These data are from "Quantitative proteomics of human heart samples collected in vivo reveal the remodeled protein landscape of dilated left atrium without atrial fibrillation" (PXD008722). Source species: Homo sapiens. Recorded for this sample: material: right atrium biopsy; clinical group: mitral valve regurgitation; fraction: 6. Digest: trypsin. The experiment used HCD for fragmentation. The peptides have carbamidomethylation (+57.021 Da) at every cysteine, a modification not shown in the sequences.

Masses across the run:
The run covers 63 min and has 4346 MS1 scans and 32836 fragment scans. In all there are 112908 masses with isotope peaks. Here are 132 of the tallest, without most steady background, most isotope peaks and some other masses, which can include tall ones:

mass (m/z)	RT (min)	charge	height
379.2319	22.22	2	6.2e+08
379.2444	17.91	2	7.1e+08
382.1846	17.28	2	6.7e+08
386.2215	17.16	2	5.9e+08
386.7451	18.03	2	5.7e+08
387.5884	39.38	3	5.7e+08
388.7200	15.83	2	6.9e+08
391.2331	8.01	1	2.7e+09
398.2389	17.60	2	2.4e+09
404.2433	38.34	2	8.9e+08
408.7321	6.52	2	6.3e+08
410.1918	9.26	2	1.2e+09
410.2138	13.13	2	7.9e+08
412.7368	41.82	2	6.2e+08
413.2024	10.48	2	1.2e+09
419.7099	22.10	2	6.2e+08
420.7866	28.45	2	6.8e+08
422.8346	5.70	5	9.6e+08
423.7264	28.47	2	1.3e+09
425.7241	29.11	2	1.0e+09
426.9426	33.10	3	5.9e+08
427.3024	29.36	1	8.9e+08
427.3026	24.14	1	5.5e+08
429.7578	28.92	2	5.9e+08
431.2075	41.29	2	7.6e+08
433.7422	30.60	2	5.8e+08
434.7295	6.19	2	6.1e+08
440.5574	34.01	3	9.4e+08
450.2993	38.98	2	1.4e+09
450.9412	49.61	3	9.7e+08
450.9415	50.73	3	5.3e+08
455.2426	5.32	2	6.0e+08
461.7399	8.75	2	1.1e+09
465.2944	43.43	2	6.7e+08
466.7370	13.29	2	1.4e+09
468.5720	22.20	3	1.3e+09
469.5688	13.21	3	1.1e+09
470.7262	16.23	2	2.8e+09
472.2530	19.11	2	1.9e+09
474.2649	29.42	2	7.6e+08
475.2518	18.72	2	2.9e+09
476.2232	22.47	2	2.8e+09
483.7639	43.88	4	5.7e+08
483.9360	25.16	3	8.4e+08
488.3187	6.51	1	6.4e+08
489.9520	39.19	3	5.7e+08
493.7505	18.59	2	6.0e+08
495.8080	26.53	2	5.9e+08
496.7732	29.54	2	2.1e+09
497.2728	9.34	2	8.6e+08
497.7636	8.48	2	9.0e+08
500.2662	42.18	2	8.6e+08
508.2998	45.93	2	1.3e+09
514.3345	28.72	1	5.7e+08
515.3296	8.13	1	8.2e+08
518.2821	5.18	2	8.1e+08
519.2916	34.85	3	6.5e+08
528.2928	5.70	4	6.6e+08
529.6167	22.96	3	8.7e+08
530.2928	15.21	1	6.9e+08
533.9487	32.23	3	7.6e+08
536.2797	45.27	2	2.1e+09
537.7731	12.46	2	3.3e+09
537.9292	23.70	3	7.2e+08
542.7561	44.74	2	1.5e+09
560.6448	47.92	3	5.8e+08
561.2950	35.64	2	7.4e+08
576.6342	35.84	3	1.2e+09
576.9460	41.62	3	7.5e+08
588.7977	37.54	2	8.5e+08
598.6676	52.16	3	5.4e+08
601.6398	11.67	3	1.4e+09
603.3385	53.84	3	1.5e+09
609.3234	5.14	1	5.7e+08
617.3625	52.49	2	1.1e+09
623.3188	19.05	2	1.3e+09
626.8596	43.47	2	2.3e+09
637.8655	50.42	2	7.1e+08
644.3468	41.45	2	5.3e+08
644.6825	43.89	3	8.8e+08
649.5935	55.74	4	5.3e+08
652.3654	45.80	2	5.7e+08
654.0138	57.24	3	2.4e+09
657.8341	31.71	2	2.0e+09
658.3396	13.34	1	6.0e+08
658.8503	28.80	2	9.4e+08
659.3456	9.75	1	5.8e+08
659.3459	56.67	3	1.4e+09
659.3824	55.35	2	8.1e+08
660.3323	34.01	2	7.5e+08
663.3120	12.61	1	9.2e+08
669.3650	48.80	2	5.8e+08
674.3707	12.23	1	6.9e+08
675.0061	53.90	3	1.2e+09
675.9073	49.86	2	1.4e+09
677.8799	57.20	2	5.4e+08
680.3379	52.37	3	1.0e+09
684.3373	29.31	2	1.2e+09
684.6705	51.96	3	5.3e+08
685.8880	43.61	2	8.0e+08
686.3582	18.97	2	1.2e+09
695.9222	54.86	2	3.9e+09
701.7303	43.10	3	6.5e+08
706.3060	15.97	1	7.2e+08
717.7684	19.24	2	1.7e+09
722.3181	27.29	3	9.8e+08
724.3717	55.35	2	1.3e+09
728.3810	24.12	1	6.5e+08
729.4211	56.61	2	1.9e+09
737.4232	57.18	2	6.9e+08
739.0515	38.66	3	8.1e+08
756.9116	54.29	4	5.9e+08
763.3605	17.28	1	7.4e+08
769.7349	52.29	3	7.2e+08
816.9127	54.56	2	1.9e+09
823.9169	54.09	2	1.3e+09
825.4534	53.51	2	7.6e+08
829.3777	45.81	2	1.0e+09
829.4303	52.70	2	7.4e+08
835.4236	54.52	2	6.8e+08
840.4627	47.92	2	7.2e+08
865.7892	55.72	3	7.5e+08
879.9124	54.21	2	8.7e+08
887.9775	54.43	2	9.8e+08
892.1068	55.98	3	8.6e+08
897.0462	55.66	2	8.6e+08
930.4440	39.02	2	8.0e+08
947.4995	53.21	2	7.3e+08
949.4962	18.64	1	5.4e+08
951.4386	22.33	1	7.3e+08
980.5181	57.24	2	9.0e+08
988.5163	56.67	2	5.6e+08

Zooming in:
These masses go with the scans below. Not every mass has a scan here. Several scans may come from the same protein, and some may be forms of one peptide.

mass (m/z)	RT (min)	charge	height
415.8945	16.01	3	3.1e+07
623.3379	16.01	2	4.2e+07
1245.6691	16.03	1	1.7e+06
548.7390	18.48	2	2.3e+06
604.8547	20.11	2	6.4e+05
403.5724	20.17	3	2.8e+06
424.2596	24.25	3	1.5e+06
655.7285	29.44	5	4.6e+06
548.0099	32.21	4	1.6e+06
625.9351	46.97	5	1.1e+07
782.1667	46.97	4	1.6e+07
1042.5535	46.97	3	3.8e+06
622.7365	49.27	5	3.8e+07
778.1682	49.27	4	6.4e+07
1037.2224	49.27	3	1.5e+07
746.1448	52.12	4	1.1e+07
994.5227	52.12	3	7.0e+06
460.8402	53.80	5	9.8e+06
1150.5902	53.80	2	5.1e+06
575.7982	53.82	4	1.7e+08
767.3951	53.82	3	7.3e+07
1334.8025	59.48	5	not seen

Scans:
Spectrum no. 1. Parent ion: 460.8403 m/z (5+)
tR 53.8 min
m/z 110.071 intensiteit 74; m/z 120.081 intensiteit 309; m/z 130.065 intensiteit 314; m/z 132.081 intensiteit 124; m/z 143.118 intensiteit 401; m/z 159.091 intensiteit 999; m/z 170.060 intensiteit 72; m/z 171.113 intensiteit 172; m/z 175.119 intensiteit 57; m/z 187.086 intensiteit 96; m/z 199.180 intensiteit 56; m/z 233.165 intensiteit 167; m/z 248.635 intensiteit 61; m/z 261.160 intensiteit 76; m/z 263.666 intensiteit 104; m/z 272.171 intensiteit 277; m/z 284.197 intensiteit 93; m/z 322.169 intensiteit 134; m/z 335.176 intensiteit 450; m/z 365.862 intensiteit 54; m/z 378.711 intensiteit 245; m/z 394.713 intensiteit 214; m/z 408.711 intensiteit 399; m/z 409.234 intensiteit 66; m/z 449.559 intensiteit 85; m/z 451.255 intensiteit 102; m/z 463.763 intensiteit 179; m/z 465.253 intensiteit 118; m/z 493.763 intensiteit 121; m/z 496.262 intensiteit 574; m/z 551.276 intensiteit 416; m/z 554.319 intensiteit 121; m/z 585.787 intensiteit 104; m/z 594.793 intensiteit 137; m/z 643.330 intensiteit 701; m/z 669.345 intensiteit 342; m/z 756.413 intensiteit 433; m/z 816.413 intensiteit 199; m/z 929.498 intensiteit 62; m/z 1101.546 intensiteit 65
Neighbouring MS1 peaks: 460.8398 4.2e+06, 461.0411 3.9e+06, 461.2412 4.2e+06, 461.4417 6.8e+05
What each peak is: H immonium (110.071), F immonium (120.081), internal LG-CO (143.118), W immonium (159.091), internal LG (171.113), y(1) (175.119), internal FL-CO (233.165), y(4)++ (248.635), internal FL (261.160), y(2) (272.171), internal GIL (284.197), y(5)++ (322.169), b(5)++ (335.176), y(6)++ (378.711), b(6)++ (408.711), y(3) (409.234), y(8)++ (463.763), b(7)++ (465.253), b(8)++ (493.763), y(4) (496.262), b(9)++ (551.276), b(4) (554.319), b(10)-H2O++ (585.787), b(10)++ (594.793), y(5) (643.330), b(5) (669.345), y(6) (756.413), b(6) (816.413), b(7) (929.498), b(9) (1101.546)
Possible identities: {"IRFHDFLGDSWGILFSHPR": "high, 99%"}

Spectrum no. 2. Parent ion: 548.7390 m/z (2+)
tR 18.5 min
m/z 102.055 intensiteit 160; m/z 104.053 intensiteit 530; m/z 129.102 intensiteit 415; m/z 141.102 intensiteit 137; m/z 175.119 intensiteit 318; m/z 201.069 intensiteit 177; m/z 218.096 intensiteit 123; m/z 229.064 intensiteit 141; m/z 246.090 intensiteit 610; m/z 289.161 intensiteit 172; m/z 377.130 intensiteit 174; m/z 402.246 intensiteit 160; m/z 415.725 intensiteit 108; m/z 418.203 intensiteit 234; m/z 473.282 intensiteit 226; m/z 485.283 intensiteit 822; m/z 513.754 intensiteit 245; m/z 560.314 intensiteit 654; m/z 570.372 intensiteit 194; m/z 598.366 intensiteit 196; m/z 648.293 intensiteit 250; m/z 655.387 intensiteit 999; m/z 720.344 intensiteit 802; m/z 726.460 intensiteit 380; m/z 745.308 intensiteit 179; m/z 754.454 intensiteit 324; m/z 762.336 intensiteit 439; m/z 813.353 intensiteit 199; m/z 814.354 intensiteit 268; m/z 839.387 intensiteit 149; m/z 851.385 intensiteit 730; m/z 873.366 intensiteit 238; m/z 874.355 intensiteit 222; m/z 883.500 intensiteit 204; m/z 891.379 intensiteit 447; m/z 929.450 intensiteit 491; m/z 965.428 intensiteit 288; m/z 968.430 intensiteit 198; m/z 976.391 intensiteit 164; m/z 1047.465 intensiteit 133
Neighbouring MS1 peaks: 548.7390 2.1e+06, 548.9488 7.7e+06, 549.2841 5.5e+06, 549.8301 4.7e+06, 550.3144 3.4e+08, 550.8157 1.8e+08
What each peak is: M immonium (104.053), y(1) (175.119), a(2) (218.096), b(2)-NH3 (229.064), b(2) (246.090), b(3) (377.130), y(4) (402.246), y(5) (473.282), y(6) (560.314), y(7) (720.344), y(8) (851.385), y(9) (965.428)
Possible identities: {"MNMCSAGVAR": "high, 99%"}

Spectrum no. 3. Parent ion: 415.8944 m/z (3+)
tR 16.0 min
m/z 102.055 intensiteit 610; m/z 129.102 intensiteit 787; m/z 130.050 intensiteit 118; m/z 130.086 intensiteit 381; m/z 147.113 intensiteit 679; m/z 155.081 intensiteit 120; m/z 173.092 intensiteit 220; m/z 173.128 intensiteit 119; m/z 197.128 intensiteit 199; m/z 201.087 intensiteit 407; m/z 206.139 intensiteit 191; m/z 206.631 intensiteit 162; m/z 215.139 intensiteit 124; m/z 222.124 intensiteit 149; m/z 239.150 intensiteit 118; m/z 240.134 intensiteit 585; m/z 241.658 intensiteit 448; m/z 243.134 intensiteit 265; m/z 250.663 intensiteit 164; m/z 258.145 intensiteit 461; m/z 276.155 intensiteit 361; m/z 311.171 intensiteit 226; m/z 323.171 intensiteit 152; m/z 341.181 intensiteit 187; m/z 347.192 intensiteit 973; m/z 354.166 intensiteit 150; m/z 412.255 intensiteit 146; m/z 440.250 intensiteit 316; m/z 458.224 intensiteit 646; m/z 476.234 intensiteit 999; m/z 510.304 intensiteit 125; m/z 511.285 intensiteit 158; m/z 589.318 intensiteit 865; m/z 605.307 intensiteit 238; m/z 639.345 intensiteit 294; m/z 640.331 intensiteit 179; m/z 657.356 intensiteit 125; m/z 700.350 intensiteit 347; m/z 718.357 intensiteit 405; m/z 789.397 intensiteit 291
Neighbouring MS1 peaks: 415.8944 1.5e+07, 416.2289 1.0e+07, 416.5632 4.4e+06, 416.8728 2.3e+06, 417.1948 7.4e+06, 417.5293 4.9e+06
What each peak is: E immonium (102.055), y(1)-H2O (129.102), y(1)-NH3 (130.086), y(1) (147.113), internal AE-CO (173.092), internal AE (201.087), internal EL-CO (215.139), b(2)-H2O (239.150), b(2)-NH3 (240.134), internal EL (243.134), y(2)-H2O (258.145), y(2) (276.155), b(3)-NH3 (341.181), y(3) (347.192), b(4)-NH3 (440.250), y(4)-H2O (458.224), y(4) (476.234), b(5)-H2O (510.304), b(5)-NH3 (511.285), y(5) (589.318), b(6)-H2O (639.345), b(6)-NH3 (640.331), b(6) (657.356), y(6)-H2O (700.350), y(6) (718.357), y(7) (789.397)
Possible identities: {"QKTVAELEAEK": "high, 99%"}

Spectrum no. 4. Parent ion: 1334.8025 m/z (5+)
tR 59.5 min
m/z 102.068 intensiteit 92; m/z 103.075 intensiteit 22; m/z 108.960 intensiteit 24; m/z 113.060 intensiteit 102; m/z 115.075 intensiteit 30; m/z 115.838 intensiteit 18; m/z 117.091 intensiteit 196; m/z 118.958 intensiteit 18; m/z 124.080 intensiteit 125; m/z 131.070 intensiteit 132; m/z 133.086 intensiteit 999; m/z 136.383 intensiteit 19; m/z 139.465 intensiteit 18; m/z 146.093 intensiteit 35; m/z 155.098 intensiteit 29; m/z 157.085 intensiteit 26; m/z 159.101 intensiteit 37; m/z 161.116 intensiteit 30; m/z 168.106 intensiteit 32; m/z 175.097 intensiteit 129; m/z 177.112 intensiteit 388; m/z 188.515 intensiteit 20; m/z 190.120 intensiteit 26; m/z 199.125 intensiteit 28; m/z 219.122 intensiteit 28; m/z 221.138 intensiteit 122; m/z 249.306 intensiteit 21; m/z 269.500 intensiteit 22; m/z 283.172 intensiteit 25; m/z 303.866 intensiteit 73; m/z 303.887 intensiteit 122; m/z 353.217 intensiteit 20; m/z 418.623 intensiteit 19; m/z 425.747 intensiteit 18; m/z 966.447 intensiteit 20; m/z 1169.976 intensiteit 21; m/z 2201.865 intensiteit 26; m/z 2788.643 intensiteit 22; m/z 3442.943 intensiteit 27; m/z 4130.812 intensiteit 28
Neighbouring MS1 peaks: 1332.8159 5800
What each peak is: no assignments
Possible identities: unknown

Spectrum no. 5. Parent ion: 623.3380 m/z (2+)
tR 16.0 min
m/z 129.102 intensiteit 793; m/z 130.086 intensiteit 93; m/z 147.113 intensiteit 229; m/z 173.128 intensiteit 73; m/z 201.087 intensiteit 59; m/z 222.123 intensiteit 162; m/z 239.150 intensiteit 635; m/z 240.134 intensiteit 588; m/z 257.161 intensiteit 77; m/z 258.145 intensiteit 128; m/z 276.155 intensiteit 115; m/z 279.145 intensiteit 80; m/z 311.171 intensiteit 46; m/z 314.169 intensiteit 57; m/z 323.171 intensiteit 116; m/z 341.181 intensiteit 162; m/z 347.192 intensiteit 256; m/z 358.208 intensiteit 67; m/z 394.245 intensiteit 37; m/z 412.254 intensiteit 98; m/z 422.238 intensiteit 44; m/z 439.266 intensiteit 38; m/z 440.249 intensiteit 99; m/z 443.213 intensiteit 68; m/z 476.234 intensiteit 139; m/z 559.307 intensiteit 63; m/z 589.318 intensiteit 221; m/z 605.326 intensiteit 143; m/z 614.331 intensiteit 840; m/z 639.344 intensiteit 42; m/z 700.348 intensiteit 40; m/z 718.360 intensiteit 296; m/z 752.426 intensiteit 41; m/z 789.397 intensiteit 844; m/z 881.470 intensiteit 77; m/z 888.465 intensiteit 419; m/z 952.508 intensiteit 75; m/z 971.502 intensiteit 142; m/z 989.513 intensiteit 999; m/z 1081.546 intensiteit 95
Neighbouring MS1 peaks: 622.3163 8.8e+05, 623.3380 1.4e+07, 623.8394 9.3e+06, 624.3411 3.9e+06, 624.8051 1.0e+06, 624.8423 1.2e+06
The same neutral mass as scan 3, at another charge and at about the same time. Shared peaks include scan 3's y(1), y(2), y(3), y(4), y(5), y(6) and y(7).
What each peak is: y(1)-H2O (129.102), y(1)-NH3 (130.086), y(1) (147.113), internal AE (201.087), b(2)-H2O (239.150), b(2)-NH3 (240.134), b(2) (257.161), y(2)-H2O (258.145), y(2) (276.155), internal AEL (314.169), b(3)-NH3 (341.181), y(3) (347.192), b(3) (358.208), b(4)-H2O (439.266), b(4)-NH3 (440.249), internal AELE (443.213), y(4) (476.234), y(10)++ (559.307), y(5) (589.318), parent-H2O++ (614.331), b(6)-H2O (639.344), y(6)-H2O (700.348), y(6) (718.360), b(7)-H2O (752.426), y(7) (789.397), b(8)-H2O (881.470), y(8) (888.465), b(9)-H2O (952.508), y(9)-H2O (971.502), y(9) (989.513), b(10)-H2O (1081.546)
Possible identities: {"QKTVAELEAEK": "high, 99%"}

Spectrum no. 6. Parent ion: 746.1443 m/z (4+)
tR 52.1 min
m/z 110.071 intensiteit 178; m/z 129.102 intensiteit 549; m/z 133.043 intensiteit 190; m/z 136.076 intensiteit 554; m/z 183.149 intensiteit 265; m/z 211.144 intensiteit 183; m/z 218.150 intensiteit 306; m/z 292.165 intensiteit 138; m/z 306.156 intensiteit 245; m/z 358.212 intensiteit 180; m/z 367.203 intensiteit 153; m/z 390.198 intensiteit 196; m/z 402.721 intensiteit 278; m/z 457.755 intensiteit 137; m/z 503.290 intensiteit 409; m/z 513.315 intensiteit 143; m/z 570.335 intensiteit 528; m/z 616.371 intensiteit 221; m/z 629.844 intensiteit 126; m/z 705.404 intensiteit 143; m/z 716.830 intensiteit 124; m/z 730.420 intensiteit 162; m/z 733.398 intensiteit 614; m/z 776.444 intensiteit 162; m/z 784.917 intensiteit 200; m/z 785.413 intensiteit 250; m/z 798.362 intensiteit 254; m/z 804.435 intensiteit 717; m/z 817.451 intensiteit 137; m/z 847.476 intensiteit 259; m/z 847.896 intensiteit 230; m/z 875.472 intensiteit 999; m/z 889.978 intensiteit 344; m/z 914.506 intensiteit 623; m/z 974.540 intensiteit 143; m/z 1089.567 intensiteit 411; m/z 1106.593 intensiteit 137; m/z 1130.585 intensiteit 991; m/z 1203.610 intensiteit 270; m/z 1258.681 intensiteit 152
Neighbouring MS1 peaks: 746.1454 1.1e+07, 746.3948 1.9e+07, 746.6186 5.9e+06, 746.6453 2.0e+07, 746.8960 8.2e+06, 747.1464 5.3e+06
What each peak is: y(1)-H2O (129.102), Y immonium (136.076), internal PI-CO (183.149), internal PI (211.144), y(2) (218.150), internal YK (292.165), internal PIF (358.212), b(7)++ (367.203), y(4) (390.198), b(8)++ (402.721), b(5) (513.315), b(6) (570.335), y(6) (616.371), y(12)++ (629.844), a(7) (705.404), b(7) (733.398), a(8) (776.444), y(14)++ (784.917), y(14)++ iso1 (785.413), b(8) (804.435), a(9) (847.476), b(9) (875.472), y(16)++ (889.978), b(10) (974.540), b(11) (1089.567), y(11) (1130.585), b(12) (1203.610), y(12) (1258.681)
Possible identities: {"RSLGVGYAAVDNPIFYKPNTAMLLGDAK": "high, 99%"}

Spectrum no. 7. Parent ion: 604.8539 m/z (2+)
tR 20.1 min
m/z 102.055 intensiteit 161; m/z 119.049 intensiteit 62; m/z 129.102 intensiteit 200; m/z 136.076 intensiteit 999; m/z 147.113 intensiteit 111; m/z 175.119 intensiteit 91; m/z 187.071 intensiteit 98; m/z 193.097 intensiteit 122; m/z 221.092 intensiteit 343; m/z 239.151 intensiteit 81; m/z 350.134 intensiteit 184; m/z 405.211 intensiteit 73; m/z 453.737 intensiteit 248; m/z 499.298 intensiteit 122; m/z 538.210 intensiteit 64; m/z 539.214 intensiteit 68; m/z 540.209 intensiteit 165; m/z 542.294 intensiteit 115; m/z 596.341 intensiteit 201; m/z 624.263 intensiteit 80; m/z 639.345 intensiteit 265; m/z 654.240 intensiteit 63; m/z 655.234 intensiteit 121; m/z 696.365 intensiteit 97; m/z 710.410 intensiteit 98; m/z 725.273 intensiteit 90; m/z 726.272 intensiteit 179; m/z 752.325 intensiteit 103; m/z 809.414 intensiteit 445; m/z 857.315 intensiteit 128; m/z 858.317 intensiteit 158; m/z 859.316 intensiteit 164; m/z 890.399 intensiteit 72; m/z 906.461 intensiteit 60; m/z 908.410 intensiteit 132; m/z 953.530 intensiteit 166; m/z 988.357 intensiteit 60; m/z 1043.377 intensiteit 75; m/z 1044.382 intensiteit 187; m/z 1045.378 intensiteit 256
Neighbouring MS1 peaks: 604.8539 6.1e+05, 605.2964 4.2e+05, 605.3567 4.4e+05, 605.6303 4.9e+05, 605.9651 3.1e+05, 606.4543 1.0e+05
What each peak is: y(1) (175.119), b(2)-NH3 (239.151), y(5) (499.298), parent-NH3++ (596.341), b(6) (710.410), y(9) (953.530)
Possible identities: {"VRFGIHPVAGR": "fairly high, 90%"}

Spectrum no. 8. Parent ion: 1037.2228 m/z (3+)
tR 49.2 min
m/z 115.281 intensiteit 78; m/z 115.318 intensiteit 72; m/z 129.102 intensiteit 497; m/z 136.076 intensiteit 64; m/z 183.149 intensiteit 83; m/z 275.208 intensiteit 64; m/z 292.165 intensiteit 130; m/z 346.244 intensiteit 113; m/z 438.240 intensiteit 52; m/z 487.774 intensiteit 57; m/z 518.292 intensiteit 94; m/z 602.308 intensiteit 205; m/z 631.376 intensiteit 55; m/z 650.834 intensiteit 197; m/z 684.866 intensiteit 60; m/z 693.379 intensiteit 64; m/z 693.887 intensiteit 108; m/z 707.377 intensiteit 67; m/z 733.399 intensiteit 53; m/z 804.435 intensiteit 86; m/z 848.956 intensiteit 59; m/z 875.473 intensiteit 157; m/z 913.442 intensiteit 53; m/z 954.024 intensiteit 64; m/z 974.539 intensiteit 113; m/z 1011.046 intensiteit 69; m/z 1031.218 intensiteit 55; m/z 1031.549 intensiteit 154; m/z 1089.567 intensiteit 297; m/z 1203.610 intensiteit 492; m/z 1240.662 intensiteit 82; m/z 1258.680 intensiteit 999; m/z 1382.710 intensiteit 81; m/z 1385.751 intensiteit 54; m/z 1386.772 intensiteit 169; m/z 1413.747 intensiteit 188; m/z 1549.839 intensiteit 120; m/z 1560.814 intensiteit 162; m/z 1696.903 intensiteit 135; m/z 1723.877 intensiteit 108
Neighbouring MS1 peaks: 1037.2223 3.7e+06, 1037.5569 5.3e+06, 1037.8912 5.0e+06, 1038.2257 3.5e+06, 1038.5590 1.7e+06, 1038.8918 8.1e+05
Compared with scan 6, the neutral mass is about 128.10 Da heavier. Recurring here: scan 6's b(7), b(8), b(9), b(10), b(11) and b(12). Moved by the same mass, divided by the ion's charge: that scan's y(2) to 346.244 (y(3) here), y(4) to 518.292 (y(5) here), y(11) to 1258.680 (y(12) here), y(12) to 1386.772 (y(13) here), y(12)++ to 693.887 (y(13)++ here).
What each peak is: y(1)-H2O (129.102), Y immonium (136.076), y(2) (275.208), internal YK (292.165), y(3) (346.244), b(9)++ (438.240), b(10)++ (487.774), y(5) (518.292), b(12)++ (602.308), y(6) (631.376), b(13)++ (650.834), y(13)++ (693.887), b(14)++ (707.377), b(7) (733.399), b(8) (804.435), y(15)++ (848.956), b(9) (875.473), y(17)++ (954.024), b(10) (974.539), y(18)++ (1011.046), parent-H2O+++ (1031.218), parent-NH3+++ (1031.549), b(11) (1089.567), b(12) (1203.610), y(12)-H2O (1240.662), y(12) (1258.680), b(26)++ (1382.710), a(14) (1385.751), y(13) (1386.772), b(14) (1413.747), y(14) (1549.839), b(15) (1560.814), y(15) (1696.903), b(16) (1723.877)
Possible identities: {"RSLGVGYAAVDNPIFYKPNTAMLLGDAKK": "high, 99%"}

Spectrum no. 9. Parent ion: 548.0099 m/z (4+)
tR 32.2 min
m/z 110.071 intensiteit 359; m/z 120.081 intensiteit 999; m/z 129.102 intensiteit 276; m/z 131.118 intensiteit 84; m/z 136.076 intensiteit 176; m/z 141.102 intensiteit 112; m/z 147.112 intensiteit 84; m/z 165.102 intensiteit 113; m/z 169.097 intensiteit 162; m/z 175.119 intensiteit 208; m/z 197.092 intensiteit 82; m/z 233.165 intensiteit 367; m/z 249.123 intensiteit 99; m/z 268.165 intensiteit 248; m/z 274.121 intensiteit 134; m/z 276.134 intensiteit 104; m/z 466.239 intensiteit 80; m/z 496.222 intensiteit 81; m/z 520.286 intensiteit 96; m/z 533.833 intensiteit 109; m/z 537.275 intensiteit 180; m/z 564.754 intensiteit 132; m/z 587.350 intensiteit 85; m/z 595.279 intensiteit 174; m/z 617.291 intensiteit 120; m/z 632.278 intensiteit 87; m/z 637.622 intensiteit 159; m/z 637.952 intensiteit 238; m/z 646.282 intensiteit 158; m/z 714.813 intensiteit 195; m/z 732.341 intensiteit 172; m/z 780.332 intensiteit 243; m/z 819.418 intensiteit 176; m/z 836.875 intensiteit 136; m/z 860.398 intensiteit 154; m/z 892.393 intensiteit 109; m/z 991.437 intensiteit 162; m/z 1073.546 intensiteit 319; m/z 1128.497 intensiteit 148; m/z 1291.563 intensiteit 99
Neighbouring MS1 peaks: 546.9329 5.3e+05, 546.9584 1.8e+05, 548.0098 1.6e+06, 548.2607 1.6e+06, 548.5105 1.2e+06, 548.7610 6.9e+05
What each peak is: H immonium (110.071), F immonium (120.081), Y immonium (136.076), y(1) (175.119), a(2) (233.165), internal FQ (276.134), y(3) (466.239), y(7)++ (496.222), y(8)++ (564.754), y(4) (595.279), y(9)++ (646.282), y(10)++ (714.813), y(5) (732.341), y(11)++ (780.332), y(12)++ (836.875), y(6) (860.398), y(13)-NH3++ (892.393), y(7) (991.437), y(8) (1128.497), y(9) (1291.563)
Possible identities: {"LFQQIMHYHMQHEQYR": "high, 99%"}

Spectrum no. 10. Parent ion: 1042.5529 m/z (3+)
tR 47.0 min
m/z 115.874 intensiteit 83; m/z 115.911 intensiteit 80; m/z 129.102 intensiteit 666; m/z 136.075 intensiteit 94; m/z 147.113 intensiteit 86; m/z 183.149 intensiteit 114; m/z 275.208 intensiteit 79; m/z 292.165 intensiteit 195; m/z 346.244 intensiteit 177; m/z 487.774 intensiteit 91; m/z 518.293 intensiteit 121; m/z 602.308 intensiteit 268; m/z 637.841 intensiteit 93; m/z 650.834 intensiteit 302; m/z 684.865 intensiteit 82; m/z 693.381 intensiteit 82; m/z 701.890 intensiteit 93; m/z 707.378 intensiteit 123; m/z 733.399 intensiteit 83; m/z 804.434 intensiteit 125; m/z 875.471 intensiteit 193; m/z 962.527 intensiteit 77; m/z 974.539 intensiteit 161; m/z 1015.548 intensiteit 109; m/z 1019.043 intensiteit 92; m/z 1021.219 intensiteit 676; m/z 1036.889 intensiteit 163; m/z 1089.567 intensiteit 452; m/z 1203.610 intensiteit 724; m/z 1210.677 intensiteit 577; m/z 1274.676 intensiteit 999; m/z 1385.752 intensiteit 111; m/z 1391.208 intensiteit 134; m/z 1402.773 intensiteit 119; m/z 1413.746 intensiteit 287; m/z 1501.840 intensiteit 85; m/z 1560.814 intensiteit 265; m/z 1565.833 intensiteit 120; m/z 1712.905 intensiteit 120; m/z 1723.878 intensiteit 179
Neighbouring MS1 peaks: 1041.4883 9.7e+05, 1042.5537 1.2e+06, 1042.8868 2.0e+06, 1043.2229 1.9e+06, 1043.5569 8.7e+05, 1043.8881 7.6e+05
Against scan 8, the neutral mass is about 15.99 Da heavier. Recurring here: that scan's b(13)++, b(14), b(14)++, b(15), b(16), y(2), y(3) and y(5). Shifted by that mass, divided by the ion's charge: that scan's y(12) to 1274.676, y(13) to 1402.773, y(13)++ to 701.890, y(14) to 1565.833, y(15) to 1712.905.
What each peak is: y(1)-H2O (129.102), Y immonium (136.075), y(1) (147.113), y(2) (275.208), internal YK (292.165), y(3) (346.244), b(10)++ (487.774), y(5) (518.293), b(12)++ (602.308), y(12)++ (637.841), b(13)++ (650.834), y(13)-NH3++ (693.381), y(13)++ (701.890), b(14)++ (707.378), b(7) (733.399), b(8) (804.434), b(9) (875.471), y(9) (962.527), b(10) (974.539), y(18)++ (1019.043), parent-CH4SO+++ (1021.219), b(11) (1089.567), b(12) (1203.610), y(12)-CH4SO (1210.677), y(12) (1274.676), y(13)-NH3 (1385.752), y(13) (1402.773), b(14) (1413.746), y(14)-CH4SO (1501.840), b(15) (1560.814), y(14) (1565.833), y(15) (1712.905), b(16) (1723.878)
Possible identities: {"RSLGVGYAAVDNPIFYKPNTAM[Oxidation]LLGDAKK": "high, 99%"}

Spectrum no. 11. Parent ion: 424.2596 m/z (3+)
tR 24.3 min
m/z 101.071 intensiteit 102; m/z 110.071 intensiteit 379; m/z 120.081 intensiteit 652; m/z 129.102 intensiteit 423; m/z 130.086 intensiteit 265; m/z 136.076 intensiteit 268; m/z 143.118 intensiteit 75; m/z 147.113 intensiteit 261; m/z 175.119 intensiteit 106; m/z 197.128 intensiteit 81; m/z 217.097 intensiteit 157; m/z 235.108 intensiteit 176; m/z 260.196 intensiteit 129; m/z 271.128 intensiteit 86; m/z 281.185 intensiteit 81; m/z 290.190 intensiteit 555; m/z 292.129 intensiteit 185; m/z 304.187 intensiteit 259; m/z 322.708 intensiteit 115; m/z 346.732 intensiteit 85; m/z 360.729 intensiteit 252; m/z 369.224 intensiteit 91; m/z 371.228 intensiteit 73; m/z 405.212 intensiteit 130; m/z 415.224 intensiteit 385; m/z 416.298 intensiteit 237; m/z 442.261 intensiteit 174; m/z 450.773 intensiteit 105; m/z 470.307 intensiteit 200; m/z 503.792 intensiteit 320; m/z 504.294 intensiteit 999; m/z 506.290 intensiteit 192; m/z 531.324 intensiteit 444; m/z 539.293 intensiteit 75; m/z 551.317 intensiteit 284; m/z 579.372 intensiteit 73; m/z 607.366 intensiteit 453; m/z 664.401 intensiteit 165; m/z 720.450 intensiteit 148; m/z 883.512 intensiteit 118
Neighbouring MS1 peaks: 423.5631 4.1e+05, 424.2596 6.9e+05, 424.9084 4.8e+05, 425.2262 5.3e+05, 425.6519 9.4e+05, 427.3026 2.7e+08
What each peak is: Q immonium (101.071), H immonium (110.071), y(1)-H2O (129.102), y(1)-NH3 (130.086), Y immonium (136.076), y(1) (147.113), y(2) (260.196), b(5)++ (304.187), b(6)++ (360.729), y(3)-NH3 (371.228), internal LYQ (405.212), b(7)++ (442.261), b(4) (470.307), b(8)++ (506.290), y(4) (551.317), a(5) (579.372), b(5) (607.366), y(5) (664.401), b(6) (720.450), b(7) (883.512)
Possible identities: {"LRVTHLYQLK": "high, 99%"}

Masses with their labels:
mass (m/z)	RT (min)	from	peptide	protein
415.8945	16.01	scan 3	QKTVAELEAEK	NNT
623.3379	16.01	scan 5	QKTVAELEAEK	NNT
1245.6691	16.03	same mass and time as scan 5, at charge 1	QKTVAELEAEK	NNT
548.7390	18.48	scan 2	MNMCSAGVAR	MTR
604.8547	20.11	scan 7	VRFGIHPVAGR	NNT
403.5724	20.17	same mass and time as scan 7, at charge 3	VRFGIHPVAGR	NNT
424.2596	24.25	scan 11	LRVTHLYQLK	VPS11
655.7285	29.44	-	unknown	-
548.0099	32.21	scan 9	LFQQIMHYHMQHEQYR	VPS11
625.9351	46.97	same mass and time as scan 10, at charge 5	RSLGVGYAAVDNPIFYKPNTAM[Oxidation]LLGDAKK	NNT
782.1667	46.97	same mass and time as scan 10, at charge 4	RSLGVGYAAVDNPIFYKPNTAM[Oxidation]LLGDAKK	NNT
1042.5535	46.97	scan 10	RSLGVGYAAVDNPIFYKPNTAM[Oxidation]LLGDAKK	NNT
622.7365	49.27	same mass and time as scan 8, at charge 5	RSLGVGYAAVDNPIFYKPNTAMLLGDAKK	NNT
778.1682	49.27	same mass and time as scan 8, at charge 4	RSLGVGYAAVDNPIFYKPNTAMLLGDAKK	NNT
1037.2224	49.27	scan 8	RSLGVGYAAVDNPIFYKPNTAMLLGDAKK	NNT
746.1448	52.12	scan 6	RSLGVGYAAVDNPIFYKPNTAMLLGDAK	NNT
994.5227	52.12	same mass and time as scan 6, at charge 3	RSLGVGYAAVDNPIFYKPNTAMLLGDAK	NNT
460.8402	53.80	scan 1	IRFHDFLGDSWGILFSHPR	PRDX6
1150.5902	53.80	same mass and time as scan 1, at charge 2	IRFHDFLGDSWGILFSHPR	PRDX6
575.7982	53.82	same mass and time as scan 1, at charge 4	IRFHDFLGDSWGILFSHPR	PRDX6
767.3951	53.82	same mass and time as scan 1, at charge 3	IRFHDFLGDSWGILFSHPR	PRDX6
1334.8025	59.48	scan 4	unknown	-

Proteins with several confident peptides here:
- Scans 3, 5, 6, 7, 8 and 10: 4 peptides of NAD(P) transhydrogenase, mitochondrial (NNT, Q13423). These scans cover residues 452-462, 958-968 and 1043-1071 of its 1086 residues.
- Scans 9 and 11: 2 peptides of Vacuolar protein sorting-associated protein 11 homolog (VPS11, Q9H270). These scans cover residues 85-94 and 688-703 of its 941 residues.